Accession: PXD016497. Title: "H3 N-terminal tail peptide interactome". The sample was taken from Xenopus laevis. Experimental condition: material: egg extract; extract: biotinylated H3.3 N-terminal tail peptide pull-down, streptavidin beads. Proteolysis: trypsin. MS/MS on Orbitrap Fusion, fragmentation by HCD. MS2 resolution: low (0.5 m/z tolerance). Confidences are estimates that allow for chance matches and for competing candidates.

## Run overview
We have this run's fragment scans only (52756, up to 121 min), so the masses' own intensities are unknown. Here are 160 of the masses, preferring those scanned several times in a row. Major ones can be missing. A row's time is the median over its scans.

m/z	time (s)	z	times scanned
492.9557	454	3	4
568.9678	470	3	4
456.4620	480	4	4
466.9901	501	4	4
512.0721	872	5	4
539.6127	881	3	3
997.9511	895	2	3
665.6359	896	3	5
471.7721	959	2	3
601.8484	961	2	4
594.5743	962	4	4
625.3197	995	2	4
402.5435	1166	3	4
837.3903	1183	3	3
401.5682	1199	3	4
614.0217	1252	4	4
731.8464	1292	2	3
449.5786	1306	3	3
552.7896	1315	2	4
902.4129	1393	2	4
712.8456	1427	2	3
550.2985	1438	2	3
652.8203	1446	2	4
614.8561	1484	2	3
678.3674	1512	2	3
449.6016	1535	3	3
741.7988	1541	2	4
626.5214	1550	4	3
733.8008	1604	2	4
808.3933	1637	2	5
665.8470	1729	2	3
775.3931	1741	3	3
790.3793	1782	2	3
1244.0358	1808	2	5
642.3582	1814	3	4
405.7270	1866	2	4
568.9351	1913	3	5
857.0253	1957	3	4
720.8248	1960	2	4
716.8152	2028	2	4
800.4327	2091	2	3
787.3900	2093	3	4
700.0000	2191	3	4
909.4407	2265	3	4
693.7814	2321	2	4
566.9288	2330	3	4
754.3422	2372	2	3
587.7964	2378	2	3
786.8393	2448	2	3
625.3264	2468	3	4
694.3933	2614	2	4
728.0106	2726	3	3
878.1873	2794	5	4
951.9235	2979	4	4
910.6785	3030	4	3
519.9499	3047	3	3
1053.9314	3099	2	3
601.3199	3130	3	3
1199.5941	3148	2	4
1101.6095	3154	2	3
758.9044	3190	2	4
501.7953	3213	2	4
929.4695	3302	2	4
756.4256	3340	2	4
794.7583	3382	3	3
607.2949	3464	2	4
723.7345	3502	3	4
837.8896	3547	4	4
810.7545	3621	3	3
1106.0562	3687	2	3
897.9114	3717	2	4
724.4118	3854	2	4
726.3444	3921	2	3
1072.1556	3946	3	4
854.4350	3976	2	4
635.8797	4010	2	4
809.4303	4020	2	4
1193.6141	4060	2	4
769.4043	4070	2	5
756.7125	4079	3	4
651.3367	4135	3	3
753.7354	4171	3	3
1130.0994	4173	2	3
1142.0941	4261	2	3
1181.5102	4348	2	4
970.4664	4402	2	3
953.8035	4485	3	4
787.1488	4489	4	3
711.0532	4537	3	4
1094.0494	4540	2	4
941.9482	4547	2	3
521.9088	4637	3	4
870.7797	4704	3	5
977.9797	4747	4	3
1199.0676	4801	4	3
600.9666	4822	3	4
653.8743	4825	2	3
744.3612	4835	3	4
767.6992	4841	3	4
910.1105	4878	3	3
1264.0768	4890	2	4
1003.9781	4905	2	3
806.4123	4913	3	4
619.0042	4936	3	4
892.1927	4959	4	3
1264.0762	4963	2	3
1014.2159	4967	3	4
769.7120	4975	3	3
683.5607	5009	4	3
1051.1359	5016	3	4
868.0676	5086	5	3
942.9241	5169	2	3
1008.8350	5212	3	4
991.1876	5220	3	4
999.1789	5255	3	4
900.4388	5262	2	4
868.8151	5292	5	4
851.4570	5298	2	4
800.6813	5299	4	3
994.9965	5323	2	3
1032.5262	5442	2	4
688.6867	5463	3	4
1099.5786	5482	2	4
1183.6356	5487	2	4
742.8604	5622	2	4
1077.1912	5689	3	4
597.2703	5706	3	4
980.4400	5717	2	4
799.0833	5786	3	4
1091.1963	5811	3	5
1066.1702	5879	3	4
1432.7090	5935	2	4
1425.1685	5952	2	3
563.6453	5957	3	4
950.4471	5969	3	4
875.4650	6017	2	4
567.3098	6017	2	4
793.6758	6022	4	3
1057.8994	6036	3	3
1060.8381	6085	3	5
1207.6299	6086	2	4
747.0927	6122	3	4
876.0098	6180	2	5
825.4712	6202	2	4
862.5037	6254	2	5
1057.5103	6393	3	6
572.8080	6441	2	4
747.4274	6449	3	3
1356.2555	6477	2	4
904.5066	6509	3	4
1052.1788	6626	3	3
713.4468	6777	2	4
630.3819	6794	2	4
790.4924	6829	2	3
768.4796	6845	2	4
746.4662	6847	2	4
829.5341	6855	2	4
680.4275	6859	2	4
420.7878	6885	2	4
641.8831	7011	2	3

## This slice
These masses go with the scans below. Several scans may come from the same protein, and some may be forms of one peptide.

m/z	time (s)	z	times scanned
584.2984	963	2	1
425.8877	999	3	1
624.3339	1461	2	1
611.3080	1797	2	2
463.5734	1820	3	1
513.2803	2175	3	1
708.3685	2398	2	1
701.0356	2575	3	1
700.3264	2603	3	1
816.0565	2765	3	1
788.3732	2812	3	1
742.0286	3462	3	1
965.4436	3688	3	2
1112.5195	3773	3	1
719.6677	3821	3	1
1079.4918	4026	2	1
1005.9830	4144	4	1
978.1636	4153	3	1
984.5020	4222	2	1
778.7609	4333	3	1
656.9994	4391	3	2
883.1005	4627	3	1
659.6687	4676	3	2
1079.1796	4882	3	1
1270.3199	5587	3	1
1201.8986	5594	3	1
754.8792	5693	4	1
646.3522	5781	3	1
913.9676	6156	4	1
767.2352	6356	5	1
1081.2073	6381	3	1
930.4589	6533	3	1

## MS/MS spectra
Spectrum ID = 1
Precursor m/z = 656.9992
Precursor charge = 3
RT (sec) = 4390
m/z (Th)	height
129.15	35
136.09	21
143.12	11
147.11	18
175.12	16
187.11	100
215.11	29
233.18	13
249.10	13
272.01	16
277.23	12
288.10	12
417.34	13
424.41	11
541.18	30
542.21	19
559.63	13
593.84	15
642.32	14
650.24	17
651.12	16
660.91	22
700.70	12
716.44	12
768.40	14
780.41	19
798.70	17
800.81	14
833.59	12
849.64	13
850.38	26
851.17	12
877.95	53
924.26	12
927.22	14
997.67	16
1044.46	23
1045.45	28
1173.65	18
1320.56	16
Peptide call: TLGTFEFEGHSLTQFVR, probability 99%
Protein: Serine/threonine-protein kinase TOR (mtor.L, A0A1L8FKW5)
Peak assignments:
mz,ion
175.12,y1
187.11,a2
215.11,b2
272.01,b3
650.24,y5
660.91,y11++
716.44,y12-H2O++
798.70,y13++
849.64,y14++
850.38,y7
877.95,y15++
1044.46,y9
1173.65,y10
1320.56,y11

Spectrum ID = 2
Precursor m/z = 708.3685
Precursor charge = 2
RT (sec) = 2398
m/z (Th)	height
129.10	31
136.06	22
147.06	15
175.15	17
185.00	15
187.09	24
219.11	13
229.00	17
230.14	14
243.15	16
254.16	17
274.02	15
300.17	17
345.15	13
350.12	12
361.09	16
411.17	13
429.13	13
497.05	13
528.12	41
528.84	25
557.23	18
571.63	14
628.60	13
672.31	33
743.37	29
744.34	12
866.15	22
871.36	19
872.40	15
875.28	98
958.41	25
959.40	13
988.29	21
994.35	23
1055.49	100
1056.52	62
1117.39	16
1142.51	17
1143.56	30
Peptide call: AAMSPSQADIVVAR, probability 99%
Protein: UBX domain-containing protein (XELAEV_18046471mg, A0A974BTC9)
Peak assignments:
mz,ion
175.15,y1
229.00,y2-NH3
274.02,b3
345.15,y3
361.09,b4
528.12,y10++
557.23,y5
571.63,y11++
672.31,y6
743.37,y7
871.36,y8
958.41,y9
959.40,y9 M+1
1055.49,y10
1056.52,y10 M+1
1142.51,y11

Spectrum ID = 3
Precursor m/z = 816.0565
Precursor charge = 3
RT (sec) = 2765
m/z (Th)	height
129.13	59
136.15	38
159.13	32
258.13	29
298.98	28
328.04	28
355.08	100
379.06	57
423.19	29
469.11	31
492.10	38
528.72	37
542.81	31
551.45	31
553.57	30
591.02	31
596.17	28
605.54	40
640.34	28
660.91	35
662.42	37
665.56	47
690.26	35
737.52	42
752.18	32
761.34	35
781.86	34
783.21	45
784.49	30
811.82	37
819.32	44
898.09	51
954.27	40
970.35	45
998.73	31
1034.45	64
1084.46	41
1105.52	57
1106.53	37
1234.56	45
Peptide call: TETHPVSFANQEASQEVVICEK, probability 99%
Protein: UBX domain-containing protein (XELAEV_18046471mg, A0A974BTC9)
Peak assignments:
mz,ion
258.13,y2-H2O
379.06,y3
469.11,b4
492.10,y4
542.81,b10++
662.42,b12-H2O++
690.26,y6
752.18,b7
819.32,y7
970.35,b9
1034.45,y9
1084.46,b10
1105.52,y10
1106.53,y10 M+1
1234.56,y11

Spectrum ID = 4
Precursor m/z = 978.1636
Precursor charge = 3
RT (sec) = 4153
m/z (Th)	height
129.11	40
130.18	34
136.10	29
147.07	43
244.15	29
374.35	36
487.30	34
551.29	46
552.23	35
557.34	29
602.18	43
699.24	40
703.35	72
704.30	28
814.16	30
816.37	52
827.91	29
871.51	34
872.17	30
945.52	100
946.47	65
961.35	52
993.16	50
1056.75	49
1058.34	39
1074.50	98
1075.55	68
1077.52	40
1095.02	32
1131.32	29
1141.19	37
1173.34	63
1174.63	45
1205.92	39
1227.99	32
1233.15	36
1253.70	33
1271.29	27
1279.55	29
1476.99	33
Peptide call: KPILVSSEESNTEETNVEELTDLNLK via the M+1 peak, probability 90%
Protein: Vacuolar protein sorting-associated protein 13C isoform X1 (vps13c.L, A0A8J1MMF3)
Peak assignments:
mz,ion
129.11,y1-H2O
147.07,y1
244.15,y4++
374.35,y3
487.30,y4
551.29,b5
602.18,y5
703.35,y6
704.30,y6 M+1
816.37,y7
945.52,y8
946.47,y8 M+1
1058.34,b19++
1074.50,y9
1075.55,y9 M+1
1173.34,y10
1279.55,b23++

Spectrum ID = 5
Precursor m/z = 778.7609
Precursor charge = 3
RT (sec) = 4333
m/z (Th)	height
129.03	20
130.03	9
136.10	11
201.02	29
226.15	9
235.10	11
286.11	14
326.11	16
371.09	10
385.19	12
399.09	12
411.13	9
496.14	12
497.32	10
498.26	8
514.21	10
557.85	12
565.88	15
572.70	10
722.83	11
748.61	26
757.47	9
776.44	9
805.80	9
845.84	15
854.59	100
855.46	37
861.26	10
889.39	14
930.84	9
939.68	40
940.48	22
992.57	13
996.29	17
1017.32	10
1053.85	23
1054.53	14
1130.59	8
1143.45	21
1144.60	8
Peptide call: EVDIGIPDSTGRLEILQIHTK, probability 90%
Protein: Transitional endoplasmic reticulum ATPase (vcp, P23787)
Peak assignments:
mz,ion
129.03,y1-H2O
201.02,a2
326.11,b3-H2O
385.19,y3
496.14,b5-H2O
514.21,b5 or b10++
748.61,y13++
805.80,y14++
854.59,y15++
939.68,y17++
996.29,y18++
1053.85,y19++

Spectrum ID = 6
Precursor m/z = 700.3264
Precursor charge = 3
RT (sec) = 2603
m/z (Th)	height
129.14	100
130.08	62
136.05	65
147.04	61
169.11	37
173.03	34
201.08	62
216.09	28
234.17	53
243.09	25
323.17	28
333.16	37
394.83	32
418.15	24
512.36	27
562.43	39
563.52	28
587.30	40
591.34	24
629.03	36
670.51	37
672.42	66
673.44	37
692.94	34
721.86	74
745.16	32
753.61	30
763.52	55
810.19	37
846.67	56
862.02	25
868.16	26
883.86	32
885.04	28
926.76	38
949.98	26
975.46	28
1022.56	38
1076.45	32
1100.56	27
Peptide call: FGQM(ox)LGQNMTEFHSQISK, probability 90%; FGQMLGQNM(ox)TEFHSQISK, probability 10%
Protein: Cytoplasmic dynein 1 heavy chain 1 (XELAEV_18041192mg, A0A974H5A4)
Peak assignments (best match):
mz,ion
129.14,y1-H2O
147.04,y1
216.09,y2-H2O
234.17,y2
333.16,b3
512.36,b9++
562.43,y5
753.61,y13++
810.19,y14++
846.67,y7
868.16,b15-H2O++
883.86,y15++
975.46,y8
1076.45,y9

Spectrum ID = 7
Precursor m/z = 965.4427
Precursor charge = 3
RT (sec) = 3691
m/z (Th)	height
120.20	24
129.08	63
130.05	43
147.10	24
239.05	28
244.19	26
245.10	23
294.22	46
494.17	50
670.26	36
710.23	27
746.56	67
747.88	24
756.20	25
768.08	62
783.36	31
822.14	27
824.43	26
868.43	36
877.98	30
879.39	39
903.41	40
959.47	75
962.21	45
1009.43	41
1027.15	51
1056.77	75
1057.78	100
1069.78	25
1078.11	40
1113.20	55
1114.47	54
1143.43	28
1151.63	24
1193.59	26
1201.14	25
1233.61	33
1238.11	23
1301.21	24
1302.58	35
Peptide call: STAGDTHLGGEDFDNRMVNHFVAEFK, probability 90%
Protein: Heat shock 70 kDa protein (hspa8.L, Q7ZTK6)
Peak assignments:
mz,ion
120.20,immonium F
129.08,y1-H2O
147.10,y1
294.22,y2
494.17,y4
670.26,b7
746.56,y12++
768.08,b21+++
783.36,b8
822.14,y21+++ or b9-H2O
879.39,y23+++ or b10-H2O
959.47,p-H2O+++
1009.43,b19++
1056.77,y18++
1069.78,b20-NH3++
1078.11,b20++
1113.20,y19++
1151.63,b21++
1201.14,b22++
1301.21,b24++

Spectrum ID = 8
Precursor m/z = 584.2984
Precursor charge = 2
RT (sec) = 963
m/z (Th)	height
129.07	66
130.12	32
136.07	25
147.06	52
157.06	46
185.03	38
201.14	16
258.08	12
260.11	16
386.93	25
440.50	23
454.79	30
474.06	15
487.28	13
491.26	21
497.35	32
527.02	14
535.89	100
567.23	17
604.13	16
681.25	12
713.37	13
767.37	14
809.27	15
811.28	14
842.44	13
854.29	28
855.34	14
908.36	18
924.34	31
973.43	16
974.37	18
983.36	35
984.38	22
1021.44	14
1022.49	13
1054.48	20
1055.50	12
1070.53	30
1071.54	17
Peptide call: LAESYIQESK, probability 98%
Protein: ATP synthase subunit d, mitochondrial (atp5pd.L, Q6IRP7)
Peak assignments:
mz,ion
129.07,y1-H2O
136.07,immonium Y
147.06,y1
157.06,a2
185.03,b2
474.06,y4-NH3
491.26,y4
604.13,y5
767.37,y6
854.29,y7
855.34,y7 M+1
983.36,y8
984.38,y8 M+1
1021.44,b9
1054.48,y9
1055.50,y9 M+1

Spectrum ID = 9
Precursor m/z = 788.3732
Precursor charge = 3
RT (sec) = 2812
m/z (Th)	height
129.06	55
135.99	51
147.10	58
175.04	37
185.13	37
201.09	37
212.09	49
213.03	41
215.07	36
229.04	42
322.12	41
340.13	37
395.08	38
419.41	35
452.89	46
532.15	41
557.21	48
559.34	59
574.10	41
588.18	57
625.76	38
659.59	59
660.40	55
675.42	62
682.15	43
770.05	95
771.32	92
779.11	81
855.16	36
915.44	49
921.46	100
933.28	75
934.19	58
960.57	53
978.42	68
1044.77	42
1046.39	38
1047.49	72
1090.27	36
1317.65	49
Peptide call: NNGHSLYFLPNQGPEYGQAEK, probability 99%
Protein: Activating signal cointegrator 1 complex subunit 3 (ascc3.L, A0A1L8G9L1)
Peak assignments:
mz,ion
129.06,y1-H2O
135.99,immonium Y
147.10,y1
201.09,a2
212.09,b4++ or b2-NH3
229.04,b2
532.15,y5
659.59,y12++
915.44,b8-H2O
921.46,y8
933.28,b8
978.42,y9
1044.77,b19++
1046.39,b9
1317.65,y12

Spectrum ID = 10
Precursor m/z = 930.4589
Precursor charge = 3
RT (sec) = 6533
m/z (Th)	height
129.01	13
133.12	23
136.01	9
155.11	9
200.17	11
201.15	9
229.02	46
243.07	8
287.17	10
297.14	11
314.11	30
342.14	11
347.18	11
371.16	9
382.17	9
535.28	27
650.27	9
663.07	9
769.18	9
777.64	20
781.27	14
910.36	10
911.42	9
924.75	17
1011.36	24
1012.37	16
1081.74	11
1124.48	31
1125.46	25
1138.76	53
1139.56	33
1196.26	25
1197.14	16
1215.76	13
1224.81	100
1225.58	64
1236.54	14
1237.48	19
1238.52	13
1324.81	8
Peptide call: GGNIGDGGGAADRVINQILTEMDGMSIK, probability 99%
Protein: Transitional endoplasmic reticulum ATPase (vcp, P23787)
Peak assignments:
mz,ion
129.01,y1-H2O
200.17,b5++
229.02,b3
243.07,y2-NH3
314.11,a4
342.14,b4
347.18,y3
371.16,a5
382.17,b5-NH3 or y7-H2O++
535.28,y5
650.27,y6
781.27,y7
910.36,y8
1011.36,y9
1012.37,y9 M+1
1081.74,y20++
1124.48,y10
1125.46,y10 M+1
1138.76,y22++
1196.26,y23++
1215.76,y24-H2O++
1224.81,y24++
1237.48,y11
1238.52,y11 M+1

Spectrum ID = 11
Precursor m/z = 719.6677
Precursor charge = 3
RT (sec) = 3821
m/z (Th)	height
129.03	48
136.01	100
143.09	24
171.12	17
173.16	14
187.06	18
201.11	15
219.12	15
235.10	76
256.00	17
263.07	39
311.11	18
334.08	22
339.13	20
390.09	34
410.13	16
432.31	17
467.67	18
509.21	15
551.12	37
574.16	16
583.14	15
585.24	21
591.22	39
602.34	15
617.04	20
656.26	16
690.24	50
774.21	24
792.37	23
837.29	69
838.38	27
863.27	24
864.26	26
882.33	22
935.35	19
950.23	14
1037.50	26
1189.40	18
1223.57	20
Peptide call: YVASGDAGAAAGESLFVSNHAY, probability 99%
Protein: a variant or close relative of Fructose-bisphosphate aldolase (aldoa.L, Q3KPP7)
Peak assignments:
mz,ion
136.01,immonium Y
235.10,a2
263.07,b2
334.08,b3
390.09,y3
432.31,b10++
467.67,b11++
574.16,y5-NH3
591.22,y5
690.24,y6
792.37,b9
837.29,y7
838.38,y7 M+1
863.27,b10
1037.50,y9
1189.40,b14-H2O
1223.57,y11

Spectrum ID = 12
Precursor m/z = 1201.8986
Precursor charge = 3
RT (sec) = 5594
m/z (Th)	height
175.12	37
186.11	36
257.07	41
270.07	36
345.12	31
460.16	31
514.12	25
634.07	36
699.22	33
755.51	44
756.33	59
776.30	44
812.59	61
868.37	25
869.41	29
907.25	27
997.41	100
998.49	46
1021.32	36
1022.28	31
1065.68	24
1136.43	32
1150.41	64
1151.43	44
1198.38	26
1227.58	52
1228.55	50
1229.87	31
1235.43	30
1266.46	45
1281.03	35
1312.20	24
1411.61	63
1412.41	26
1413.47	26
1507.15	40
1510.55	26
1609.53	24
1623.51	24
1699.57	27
Peptide call: GGAVAADGRIEPGDMLLQVNDINFENMSNDDAVR, probability 99%
Protein: Segment polarity protein dishevelled homolog DVL-2 (dvl2, P51142)
Peak assignments:
mz,ion
175.12,y1
186.11,b3
345.12,y3
460.16,y4
514.12,a7
634.07,b14++
699.22,b15++
756.33,b16++
776.30,y7
812.59,b17++
868.37,b10
907.25,y8
997.41,b11
998.49,b11 M+1
1021.32,y9
1150.41,y10
1266.46,b14
1411.61,y12
1412.41,y12 M+1
1510.55,b16
1623.51,b17

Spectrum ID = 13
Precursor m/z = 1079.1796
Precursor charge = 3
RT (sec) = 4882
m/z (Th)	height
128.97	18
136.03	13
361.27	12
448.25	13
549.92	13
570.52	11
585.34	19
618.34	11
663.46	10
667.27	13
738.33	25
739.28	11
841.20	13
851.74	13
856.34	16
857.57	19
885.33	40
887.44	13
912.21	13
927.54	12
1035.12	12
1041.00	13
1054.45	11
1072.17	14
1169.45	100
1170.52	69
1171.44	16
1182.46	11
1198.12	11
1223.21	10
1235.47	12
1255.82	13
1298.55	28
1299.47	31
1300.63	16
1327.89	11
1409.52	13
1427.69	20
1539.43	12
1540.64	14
Peptide call: EHAETVAFPTGLAATEALQEPTDNMYSVSR, probability 90%
Protein: Reticulon (Nogo, Q5JBS0)
Peak assignments:
mz,ion
136.03,immonium Y
361.27,y3
448.25,y4
585.34,y10++
667.27,b6
738.33,b7
739.28,b7 M+1
856.34,y7
885.33,b8
1054.45,y9-H2O
1169.45,y10
1170.52,y10 M+1
1235.47,b12-H2O
1298.55,y11
1409.52,y12-NH3

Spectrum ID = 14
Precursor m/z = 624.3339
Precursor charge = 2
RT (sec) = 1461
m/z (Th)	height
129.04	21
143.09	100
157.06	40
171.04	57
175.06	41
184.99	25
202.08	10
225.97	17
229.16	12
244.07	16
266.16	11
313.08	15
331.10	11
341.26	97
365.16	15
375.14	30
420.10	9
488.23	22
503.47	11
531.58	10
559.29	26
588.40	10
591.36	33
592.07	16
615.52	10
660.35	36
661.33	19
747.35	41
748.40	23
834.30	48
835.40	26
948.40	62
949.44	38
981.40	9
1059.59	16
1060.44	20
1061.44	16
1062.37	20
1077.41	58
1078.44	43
Peptide call: AVENSSTAISIR, probability 99%
Protein: Proteasome subunit alpha type (psma3.L, Q8AVD2)
Peak assignments:
mz,ion
143.09,a2
157.06,y1-H2O
171.04,b2
175.06,y1
331.10,y6++
365.16,y7-H2O++
375.14,y3
488.23,y4
559.29,y5
615.52,p-H2O++
660.35,y6
661.33,y6 M+1
747.35,y7
748.40,y7 M+1
834.30,y8
835.40,y8 M+1
948.40,y9
949.44,y9 M+1
1060.44,y10-NH3
1061.44,y10-NH3 M+1
1077.41,y10
1078.44,y10 M+1

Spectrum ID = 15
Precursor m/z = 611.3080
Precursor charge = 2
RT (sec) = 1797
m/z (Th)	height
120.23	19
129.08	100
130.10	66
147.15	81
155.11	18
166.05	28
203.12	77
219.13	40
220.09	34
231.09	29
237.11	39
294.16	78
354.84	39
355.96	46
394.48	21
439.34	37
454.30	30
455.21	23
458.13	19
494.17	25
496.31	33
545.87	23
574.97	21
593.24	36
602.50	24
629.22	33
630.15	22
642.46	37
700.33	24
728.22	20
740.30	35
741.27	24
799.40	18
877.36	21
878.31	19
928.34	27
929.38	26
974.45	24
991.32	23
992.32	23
Against scan 7, the neutral mass is about 1672.70 Da lighter. Recurring here: scan 7's y1, y2 and y4.
Peptide call: MVNHFVAEFK, probability 99%
Protein: Heat shock 70 kDa protein (hspa8.L, Q7ZTK6)
Peak assignments:
mz,ion
129.08,y1-H2O
147.15,y1
203.12,a2
231.09,b2
294.16,y2
439.34,y7++
494.17,y4
496.31,y8++
545.87,y9++
593.24,y5
602.50,p-H2O++
629.22,b5
700.33,a6
728.22,b6
740.30,y6
799.40,b7
877.36,y7
928.34,b8
974.45,y8-NH3
991.32,y8

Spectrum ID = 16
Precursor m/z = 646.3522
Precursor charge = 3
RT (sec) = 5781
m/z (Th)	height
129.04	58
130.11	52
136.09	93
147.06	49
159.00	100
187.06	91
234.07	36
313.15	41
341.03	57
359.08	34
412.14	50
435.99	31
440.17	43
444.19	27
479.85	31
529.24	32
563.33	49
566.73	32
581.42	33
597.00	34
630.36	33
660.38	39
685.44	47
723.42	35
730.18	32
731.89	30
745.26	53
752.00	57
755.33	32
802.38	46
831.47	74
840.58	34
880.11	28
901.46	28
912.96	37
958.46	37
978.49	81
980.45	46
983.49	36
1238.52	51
Peptide call: DAATVLQPYFTSNGLVIK, probability 99%
Protein: a variant or close relative of Cytoplasmic dynein 1 heavy chain 1 (XELAEV_18041192mg, A0A974H5A4)
Peak assignments:
mz,ion
129.04,y1-H2O
136.09,immonium Y
147.06,y1
159.00,a2
187.06,b2
359.08,b4
440.17,b5-H2O
529.24,y5
731.89,y13-NH3++ or y13-H2O++
831.47,y8
840.58,y15++
978.49,y9
1238.52,y11

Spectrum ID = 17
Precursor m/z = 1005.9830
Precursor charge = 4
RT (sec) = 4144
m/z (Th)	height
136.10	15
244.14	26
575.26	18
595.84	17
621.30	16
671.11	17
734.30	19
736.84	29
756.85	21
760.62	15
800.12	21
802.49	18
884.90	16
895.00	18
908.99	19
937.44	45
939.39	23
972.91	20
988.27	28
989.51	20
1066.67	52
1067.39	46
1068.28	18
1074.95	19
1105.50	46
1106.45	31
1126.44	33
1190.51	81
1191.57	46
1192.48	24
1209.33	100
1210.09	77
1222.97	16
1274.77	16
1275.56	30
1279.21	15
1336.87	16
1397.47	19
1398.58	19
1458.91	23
Peptide call: RPSYAPPPAPAPAAQMPSTPGFVGYN(deam)PYSHLAYNNYR, probability 45%; RPSYAPPPAPAPAAQMPSTPGFVGYNPYSHLAYN(deam)NYR, probability 10%; RPSYAPPPAPAPAAQ(deam)MPSTPGFVGYNPYSHLAYNNYR, probability 5%
Protein: SWI/SNF-related matrix-associated actin-dependent regulator of chromatin subfamily E member 1 (smarce1.S, A0A8J0TYM2), if the peptide is right
Peak assignments (best match):
mz,ion
136.10,immonium Y
575.26,b5
736.84,b15++
756.85,y12++
800.12,y6
802.49,b16++
937.44,b9
972.91,y26+++
1066.67,y18++
1105.50,b11
1106.45,b11 M+1
1190.51,b34+++
1209.33,y21++
1275.56,y22++
1397.47,y11
1398.58,y11 M+1
1458.91,y26++

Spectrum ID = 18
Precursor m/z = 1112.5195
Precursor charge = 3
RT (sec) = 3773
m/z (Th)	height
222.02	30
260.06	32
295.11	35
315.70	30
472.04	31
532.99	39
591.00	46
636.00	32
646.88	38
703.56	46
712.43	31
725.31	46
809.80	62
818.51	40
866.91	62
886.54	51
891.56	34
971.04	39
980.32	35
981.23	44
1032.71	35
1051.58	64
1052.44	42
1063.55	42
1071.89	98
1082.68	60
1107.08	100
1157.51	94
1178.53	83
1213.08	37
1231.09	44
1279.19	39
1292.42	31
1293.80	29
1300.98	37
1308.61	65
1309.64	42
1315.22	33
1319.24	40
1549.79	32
Peptide call: MYEQQRDNLNQQSFNMEQANYTIQTLK, probability 90%
Protein: Charged multivesicular body protein 5 (chmp5, Q6DD52)
Peak assignments:
mz,ion
260.06,y2
295.11,b2
646.88,b10++
703.56,y6
818.51,b13++
980.32,y8
1051.58,y9
1052.44,y9 M+1
1178.53,b9 or b19++
1292.42,b10
1308.61,y11
1309.64,y11 M+1

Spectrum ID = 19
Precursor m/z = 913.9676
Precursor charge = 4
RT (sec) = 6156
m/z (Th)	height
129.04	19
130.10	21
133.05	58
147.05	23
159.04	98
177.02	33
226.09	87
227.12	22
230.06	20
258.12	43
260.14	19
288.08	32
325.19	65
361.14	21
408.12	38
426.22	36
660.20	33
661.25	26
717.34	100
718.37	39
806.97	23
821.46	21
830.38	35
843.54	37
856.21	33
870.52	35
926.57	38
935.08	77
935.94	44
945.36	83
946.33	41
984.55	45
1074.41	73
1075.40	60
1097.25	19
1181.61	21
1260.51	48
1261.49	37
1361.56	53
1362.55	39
Peptide call: WALSQSNPSALRETVVEVPQVTWEDIGGLEDVK, probability 90%
Protein: Transitional endoplasmic reticulum ATPase (vcp, P23787)
Peak assignments:
mz,ion
129.04,y1-H2O
147.05,y1
159.04,immonium W
230.06,a2
258.12,b2
361.14,y3
660.20,y6
717.34,y7
718.37,y7 M+1
830.38,y8
843.54,y15++
870.52,b16++
935.08,b17++
945.36,y9
946.33,y9 M+1
984.55,b18++
1074.41,y10
1075.40,y10 M+1
1097.25,b20++
1260.51,y11
1261.49,y11 M+1
1361.56,y12
1362.55,y12 M+1

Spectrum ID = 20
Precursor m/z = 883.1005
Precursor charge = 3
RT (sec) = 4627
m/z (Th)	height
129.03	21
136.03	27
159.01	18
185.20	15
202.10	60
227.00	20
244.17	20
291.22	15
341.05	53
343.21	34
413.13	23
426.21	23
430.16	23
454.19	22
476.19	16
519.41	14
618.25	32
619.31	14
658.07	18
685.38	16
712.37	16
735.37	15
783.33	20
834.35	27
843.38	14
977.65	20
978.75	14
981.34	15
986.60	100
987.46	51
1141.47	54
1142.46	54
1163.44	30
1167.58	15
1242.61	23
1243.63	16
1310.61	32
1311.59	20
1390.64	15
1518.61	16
Peptide call: SNLDFVPENIEFTPAVQKPDDSGK, probability 90%
Protein: Reticulon (Nogo, Q5JBS0)
Peak assignments:
mz,ion
129.03,y1-H2O
202.10,b2
291.22,y3
413.13,b4-NH3
430.16,b4
618.25,y6
619.31,y6 M+1
658.07,y18+++
977.65,y18-H2O++
986.60,y18++
1141.47,y11
1242.61,y12
1243.63,y12 M+1
1518.61,y14

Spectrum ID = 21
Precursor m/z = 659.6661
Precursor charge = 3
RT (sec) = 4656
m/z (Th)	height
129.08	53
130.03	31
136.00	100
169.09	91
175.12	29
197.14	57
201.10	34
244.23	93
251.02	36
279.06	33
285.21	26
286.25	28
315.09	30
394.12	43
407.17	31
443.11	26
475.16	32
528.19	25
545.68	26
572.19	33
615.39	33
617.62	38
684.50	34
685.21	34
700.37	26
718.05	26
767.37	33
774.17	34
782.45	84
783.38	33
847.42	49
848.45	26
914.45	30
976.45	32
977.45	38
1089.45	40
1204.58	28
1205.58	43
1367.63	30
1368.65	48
Peptide call: GAVGEPVYDLEFQHFLR, probability 99%
Protein: Cytoplasmic dynein 1 heavy chain 1 (XELAEV_18041192mg, A0A974H5A4)
Peak assignments:
mz,ion
129.08,b2
136.00,immonium Y
175.12,y1
285.21,b4
545.68,y8++
572.19,y4
684.50,y10++
700.37,y5
782.45,y12++
847.42,y6
848.45,y6 M+1
976.45,y7
1089.45,y8
1204.58,y9
1367.63,y10

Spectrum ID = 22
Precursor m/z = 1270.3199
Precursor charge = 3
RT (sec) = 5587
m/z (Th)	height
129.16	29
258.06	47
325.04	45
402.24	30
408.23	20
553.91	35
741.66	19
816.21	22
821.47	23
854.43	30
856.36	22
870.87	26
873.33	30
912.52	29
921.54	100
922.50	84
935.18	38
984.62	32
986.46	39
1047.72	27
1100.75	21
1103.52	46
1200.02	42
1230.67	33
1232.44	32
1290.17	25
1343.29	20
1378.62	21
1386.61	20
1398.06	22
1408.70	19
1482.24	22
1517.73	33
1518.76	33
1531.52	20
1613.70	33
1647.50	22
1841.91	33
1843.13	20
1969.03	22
Against scan 19, this peptide measures about 156.10 Da heavier. Shared peaks include that scan's b2, b16++, b17++ and b18++. Shifted by that mass, divided by the ion's charge: that scan's y7 to 873.33 (y8 here), y8 to 986.46 (y9 here), y10 to 1230.67 (y11 here), y12 to 1517.73 (y13 here), y15++ to 921.54 (y16++ here).
Peptide call: WALSQSNPSALRETVVEVPQVTWEDIGGLEDVKR, probability 90%
Protein: Transitional endoplasmic reticulum ATPase (vcp, P23787)
Peak assignments:
mz,ion
258.06,b2
402.24,y3
856.36,a8 or y8-NH3
870.87,b16++
873.33,y8
921.54,y16++
935.18,b17++
984.62,b18++
986.46,y9
1230.67,y11
1290.17,b23++
1517.73,y13
1518.76,y13 M+1
1841.91,y16

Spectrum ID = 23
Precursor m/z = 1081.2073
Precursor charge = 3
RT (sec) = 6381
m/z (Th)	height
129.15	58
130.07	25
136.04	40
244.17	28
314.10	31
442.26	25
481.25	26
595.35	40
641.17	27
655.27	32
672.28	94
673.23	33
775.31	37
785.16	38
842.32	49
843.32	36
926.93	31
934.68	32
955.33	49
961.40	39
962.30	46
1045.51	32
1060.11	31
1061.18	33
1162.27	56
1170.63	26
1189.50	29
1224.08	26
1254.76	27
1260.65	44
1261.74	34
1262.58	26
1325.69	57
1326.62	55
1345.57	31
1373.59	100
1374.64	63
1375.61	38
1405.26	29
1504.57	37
Peptide call: RDEFVQWVEALPDTQTPSWLGLPNNAEK via the M+1 peak, probability 90%
Protein: Cytoplasmic dynein 1 heavy chain 1 (XELAEV_18041192mg, A0A974H5A4)
Peak assignments:
mz,ion
129.15,a1
244.17,a2
481.25,b7++
595.35,b9++
672.28,y6
673.23,y6 M+1
775.31,b6
785.16,y7
842.32,y8
934.68,y17++
955.33,y9
961.40,b7
1189.50,b9
1260.65,b10
1261.74,b10 M+1
1325.69,y12
1326.62,y12 M+1
1373.59,b11
1374.64,b11 M+1

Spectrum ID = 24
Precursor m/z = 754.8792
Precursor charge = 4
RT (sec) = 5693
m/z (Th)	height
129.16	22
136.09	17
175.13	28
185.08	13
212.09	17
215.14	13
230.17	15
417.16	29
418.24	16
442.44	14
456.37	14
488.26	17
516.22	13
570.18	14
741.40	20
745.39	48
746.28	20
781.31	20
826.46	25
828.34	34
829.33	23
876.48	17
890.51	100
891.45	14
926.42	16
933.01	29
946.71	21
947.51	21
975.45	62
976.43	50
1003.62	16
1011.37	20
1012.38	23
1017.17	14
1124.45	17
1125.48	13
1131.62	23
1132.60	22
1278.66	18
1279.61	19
Relative to scan 10, this peptide measures about 227.13 Da heavier. Recurring here: that scan's y7, y9 and y10.
Peptide call: ARGGNIGDGGGAADRVINQILTEMDGMSIK, probability 90%
Protein: Transitional endoplasmic reticulum ATPase (vcp, P23787)
Peak assignments:
mz,ion
129.16,y1-H2O
741.40,b8
781.31,y7
826.46,b18++
828.34,b25+++
890.51,b19++
1003.62,b21++
1011.37,y9
1124.45,y10
1125.48,y10 M+1

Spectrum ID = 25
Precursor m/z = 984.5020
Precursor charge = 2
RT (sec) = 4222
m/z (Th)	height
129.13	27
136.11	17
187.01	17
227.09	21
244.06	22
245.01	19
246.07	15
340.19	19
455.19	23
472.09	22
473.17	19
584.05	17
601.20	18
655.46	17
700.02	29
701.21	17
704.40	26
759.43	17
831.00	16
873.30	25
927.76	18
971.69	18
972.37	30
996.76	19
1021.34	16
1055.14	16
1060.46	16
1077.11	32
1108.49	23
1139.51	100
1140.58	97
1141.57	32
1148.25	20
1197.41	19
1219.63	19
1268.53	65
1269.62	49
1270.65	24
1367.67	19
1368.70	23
Peptide call: EDLDQVEPAVIEAQNAVK, probability 90%
Protein: Cytoplasmic dynein 1 heavy chain 1 (XELAEV_18041192mg, A0A974H5A4)
Peak assignments:
mz,ion
227.09,b2-H2O
245.01,b2
246.07,y2
584.05,b5-NH3
601.20,b5
759.43,y7
1139.51,y11
1268.53,y12
1269.62,y12 M+1
1367.67,y13

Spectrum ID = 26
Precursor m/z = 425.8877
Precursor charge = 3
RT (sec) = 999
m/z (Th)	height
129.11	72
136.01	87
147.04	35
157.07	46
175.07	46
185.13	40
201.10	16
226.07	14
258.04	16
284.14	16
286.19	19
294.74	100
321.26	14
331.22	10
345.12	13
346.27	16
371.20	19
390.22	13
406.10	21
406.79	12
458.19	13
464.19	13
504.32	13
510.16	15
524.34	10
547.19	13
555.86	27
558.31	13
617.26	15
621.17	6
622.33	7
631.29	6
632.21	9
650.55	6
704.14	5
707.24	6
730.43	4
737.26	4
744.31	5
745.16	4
Peptide call: unassigned

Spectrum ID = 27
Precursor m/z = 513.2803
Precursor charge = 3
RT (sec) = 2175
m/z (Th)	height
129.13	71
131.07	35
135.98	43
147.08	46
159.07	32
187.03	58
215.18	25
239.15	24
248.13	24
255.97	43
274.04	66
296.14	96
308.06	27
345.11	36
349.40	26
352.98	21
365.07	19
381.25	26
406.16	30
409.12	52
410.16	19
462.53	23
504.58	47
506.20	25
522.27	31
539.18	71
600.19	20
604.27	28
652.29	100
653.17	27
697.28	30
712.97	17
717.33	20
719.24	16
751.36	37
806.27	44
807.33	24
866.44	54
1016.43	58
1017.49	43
Peptide call: ITGHLPLSDNLETK, probability 99%
Protein: Reticulon (Nogo, Q5JBS0)
Peak assignments:
mz,ion
129.13,y1-H2O
147.08,y1
187.03,a2
215.18,b2
248.13,y2
381.25,a4
409.12,b4
522.27,b5
604.27,y5
712.97,y13++
719.24,y6
806.27,y7
807.33,y7 M+1
1016.43,y9
1017.49,y9 M+1

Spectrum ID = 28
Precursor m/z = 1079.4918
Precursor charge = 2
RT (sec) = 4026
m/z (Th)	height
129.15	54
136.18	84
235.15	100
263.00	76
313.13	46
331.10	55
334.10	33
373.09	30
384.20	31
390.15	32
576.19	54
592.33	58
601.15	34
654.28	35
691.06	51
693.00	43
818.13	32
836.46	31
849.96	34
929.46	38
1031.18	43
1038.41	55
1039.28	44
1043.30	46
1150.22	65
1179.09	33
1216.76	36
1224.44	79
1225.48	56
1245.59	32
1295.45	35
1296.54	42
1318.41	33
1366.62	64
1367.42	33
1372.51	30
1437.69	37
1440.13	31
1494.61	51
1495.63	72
Compared with scan 11, the neutral mass is about 0.99 Da heavier. Recurring here: scan 11's b2, b3 and y3.
Peptide call: YVASGDAGAAAGESLFVSN(deam)HAY, probability 95%
Protein: a variant or close relative of Fructose-bisphosphate aldolase (aldoa.L, Q3KPP7)
Peak assignments:
mz,ion
235.15,a2
263.00,b2
334.10,b3
390.15,y3
592.33,y5
691.06,y6
1038.41,y9
1039.28,y9 M+1
1224.44,y11
1225.48,y11 M+1
1295.45,y12
1366.62,y13
1367.42,y13 M+1
1437.69,y14
1494.61,y15

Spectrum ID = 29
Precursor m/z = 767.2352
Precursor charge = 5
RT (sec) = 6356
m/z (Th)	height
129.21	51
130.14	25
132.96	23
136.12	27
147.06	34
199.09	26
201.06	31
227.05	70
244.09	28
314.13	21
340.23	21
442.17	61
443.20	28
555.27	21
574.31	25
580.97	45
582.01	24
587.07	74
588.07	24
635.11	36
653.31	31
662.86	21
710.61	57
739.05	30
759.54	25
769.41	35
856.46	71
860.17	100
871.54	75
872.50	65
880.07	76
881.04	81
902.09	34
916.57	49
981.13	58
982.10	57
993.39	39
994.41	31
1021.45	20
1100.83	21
Peptide call: KIAELEMGLLHLQQNIEIPEISLLIHPNITNVAK, probability 90%
Protein: Cytoplasmic dynein 1 heavy chain 1 (XELAEV_18041192mg, A0A974H5A4)
Peak assignments:
mz,ion
147.06,y1
442.17,b4
555.27,b5
710.61,y13++
739.05,b13++
759.54,y7
856.46,y8
860.17,b15++
880.07,y16++
916.57,b16++
981.13,b17++
993.39,y9
994.41,y9 M+1

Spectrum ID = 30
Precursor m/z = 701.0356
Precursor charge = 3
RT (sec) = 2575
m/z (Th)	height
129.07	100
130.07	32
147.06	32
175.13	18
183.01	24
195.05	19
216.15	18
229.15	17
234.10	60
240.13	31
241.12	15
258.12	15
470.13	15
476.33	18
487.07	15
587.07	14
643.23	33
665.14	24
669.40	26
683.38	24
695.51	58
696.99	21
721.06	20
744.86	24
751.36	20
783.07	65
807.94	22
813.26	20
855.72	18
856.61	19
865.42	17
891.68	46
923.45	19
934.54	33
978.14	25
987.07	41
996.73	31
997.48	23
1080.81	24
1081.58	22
Peptide call: KENDLSLAQNQLRDLESK, probability 90%
Protein: Lamin-B3 (lmnb3.L, P10999)
Peak assignments:
mz,ion
129.07,y1-H2O
147.06,y1
216.15,y2-H2O
234.10,y2
240.13,b2-H2O
258.12,b2
470.13,b4-NH3
476.33,y4
487.07,b4
751.36,y13++
807.94,y14++
813.26,b14++
856.61,y15-H2O++
865.42,y15++
934.54,b16++
978.14,b17++ or y17-H2O++
987.07,y17++

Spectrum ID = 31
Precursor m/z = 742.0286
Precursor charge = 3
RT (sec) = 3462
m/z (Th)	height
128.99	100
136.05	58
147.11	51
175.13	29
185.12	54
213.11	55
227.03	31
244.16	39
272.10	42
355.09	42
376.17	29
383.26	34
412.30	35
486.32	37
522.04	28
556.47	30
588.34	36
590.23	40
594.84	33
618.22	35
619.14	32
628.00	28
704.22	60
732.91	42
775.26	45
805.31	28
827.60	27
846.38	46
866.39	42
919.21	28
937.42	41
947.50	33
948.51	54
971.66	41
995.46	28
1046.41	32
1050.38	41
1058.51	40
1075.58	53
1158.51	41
Peptide call: QTYESNVDLVQTAANSVQEK, probability 99%
Protein: Reticulon (Nogo, Q5JBS0)
Peak assignments:
mz,ion
128.99,y1-H2O
136.05,immonium Y
147.11,y1
376.17,b3-NH3
522.04,b4
590.23,y5
704.22,y6
775.26,y7
805.31,b7-NH3
846.38,y8
919.21,b8-H2O
937.42,b8
947.50,y9
1050.38,b9
1075.58,y10

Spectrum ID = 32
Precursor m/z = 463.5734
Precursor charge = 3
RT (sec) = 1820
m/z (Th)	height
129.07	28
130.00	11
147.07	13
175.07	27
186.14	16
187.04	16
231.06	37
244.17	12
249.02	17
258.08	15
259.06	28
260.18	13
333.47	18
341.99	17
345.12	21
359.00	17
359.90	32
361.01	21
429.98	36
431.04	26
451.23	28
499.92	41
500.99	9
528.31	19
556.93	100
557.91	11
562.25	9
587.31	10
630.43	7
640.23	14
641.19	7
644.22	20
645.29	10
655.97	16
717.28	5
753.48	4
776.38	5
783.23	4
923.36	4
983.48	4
Peptide call: EFGGPTRPVSWR, probability 99%
Protein: Dynactin subunit 1 (dctn1.L, A0A8J1N155)
Peak assignments:
mz,ion
175.07,y1
249.02,a2
259.06,b2-H2O
333.47,y8+++
451.23,y7++
499.92,y8++
528.31,y9++
556.93,y10++
630.43,y11++
644.22,y5
645.29,y5 M+1
717.28,a7
783.23,y6-NH3
923.36,b9-H2O

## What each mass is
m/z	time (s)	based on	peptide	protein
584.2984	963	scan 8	LAESYIQESK	atp5pd.L
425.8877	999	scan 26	unknown	-
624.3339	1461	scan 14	AVENSSTAISIR	psma3.L
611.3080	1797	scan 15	MVNHFVAEFK	hspa8.L
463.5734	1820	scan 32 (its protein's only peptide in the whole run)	EFGGPTRPVSWR	dctn1.L (rests on one peptide)
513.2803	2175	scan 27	ITGHLPLSDNLETK	Nogo
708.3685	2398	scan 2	AAMSPSQADIVVAR	UBX domain-containing protein (A0A974BTC9)
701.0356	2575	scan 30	KENDLSLAQNQLRDLESK	lmnb3.L
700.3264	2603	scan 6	FGQM(ox)LGQNMTEFHSQISK (site uncertain)	Cytoplasmic dynein 1 heavy chain 1 (A0A974H5A4)
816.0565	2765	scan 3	TETHPVSFANQEASQEVVICEK	UBX domain-containing protein (A0A974BTC9)
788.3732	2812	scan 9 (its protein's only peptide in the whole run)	NNGHSLYFLPNQGPEYGQAEK	ascc3.L (rests on one peptide)
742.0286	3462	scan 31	QTYESNVDLVQTAANSVQEK	Nogo
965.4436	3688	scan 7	STAGDTHLGGEDFDNRMVNHFVAEFK	hspa8.L
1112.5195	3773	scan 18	MYEQQRDNLNQQSFNMEQANYTIQTLK	chmp5
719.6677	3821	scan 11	YVASGDAGAAAGESLFVSNHAY	a variant or close relative of aldoa.L
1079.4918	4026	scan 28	YVASGDAGAAAGESLFVSN(deam)HAY	a variant or close relative of aldoa.L
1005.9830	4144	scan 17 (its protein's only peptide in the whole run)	RPSYAPPPAPAPAAQMPSTPGFVGYN(deam)PYSHLAYNNYR (only a guess)	smarce1.S, if the peptide is right (rests on one peptide)
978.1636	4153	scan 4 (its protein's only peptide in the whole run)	KPILVSSEESNTEETNVEELTDLNLK via the M+1 peak	vps13c.L (rests on one peptide)
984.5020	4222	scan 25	EDLDQVEPAVIEAQNAVK	Cytoplasmic dynein 1 heavy chain 1 (A0A974H5A4)
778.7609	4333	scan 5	EVDIGIPDSTGRLEILQIHTK	vcp
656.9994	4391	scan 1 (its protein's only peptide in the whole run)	TLGTFEFEGHSLTQFVR	mtor.L (rests on one peptide)
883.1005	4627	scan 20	SNLDFVPENIEFTPAVQKPDDSGK	Nogo
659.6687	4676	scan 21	GAVGEPVYDLEFQHFLR	Cytoplasmic dynein 1 heavy chain 1 (A0A974H5A4)
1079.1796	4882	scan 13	EHAETVAFPTGLAATEALQEPTDNMYSVSR	Nogo
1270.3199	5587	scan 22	WALSQSNPSALRETVVEVPQVTWEDIGGLEDVKR	vcp
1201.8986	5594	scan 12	GGAVAADGRIEPGDMLLQVNDINFENMSNDDAVR	dvl2
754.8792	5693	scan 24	ARGGNIGDGGGAADRVINQILTEMDGMSIK	vcp
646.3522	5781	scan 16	DAATVLQPYFTSNGLVIK	a variant or close relative of Cytoplasmic dynein 1 heavy chain 1 (A0A974H5A4)
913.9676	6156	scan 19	WALSQSNPSALRETVVEVPQVTWEDIGGLEDVK	vcp
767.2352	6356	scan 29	KIAELEMGLLHLQQNIEIPEISLLIHPNITNVAK	Cytoplasmic dynein 1 heavy chain 1 (A0A974H5A4)
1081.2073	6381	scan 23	RDEFVQWVEALPDTQTPSWLGLPNNAEK via the M+1 peak	Cytoplasmic dynein 1 heavy chain 1 (A0A974H5A4)
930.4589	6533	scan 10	GGNIGDGGGAADRVINQILTEMDGMSIK	vcp

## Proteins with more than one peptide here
- Scans 2 and 3: 2 peptides of UBX domain-containing protein (XELAEV_18046471mg, A0A974BTC9). These scans cover residues 190-211 and 483-496 of its 559 residues.
- Scans 5, 10, 19, 22 and 24: 5 peptides of Transitional endoplasmic reticulum ATPase (vcp, P23787). These scans cover residues 366-386, 454-487 and 585-614 of its 805 residues.
- Scans 6, 16, 21, 23, 25 and 29: 6 peptides of Cytoplasmic dynein 1 heavy chain 1 (XELAEV_18041192mg, A0A974H5A4) or of its close relatives.
- Scans 7 and 15: 2 peptides of Heat shock 70 kDa protein (hspa8.L, Q7ZTK6). These scans cover residues 221-246 of its 646 residues.
- Scans 13, 20, 27 and 31: 4 peptides of Reticulon (Nogo, Q5JBS0). These scans cover residues 183-226, 463-482 and 775-798 of its 1043 residues.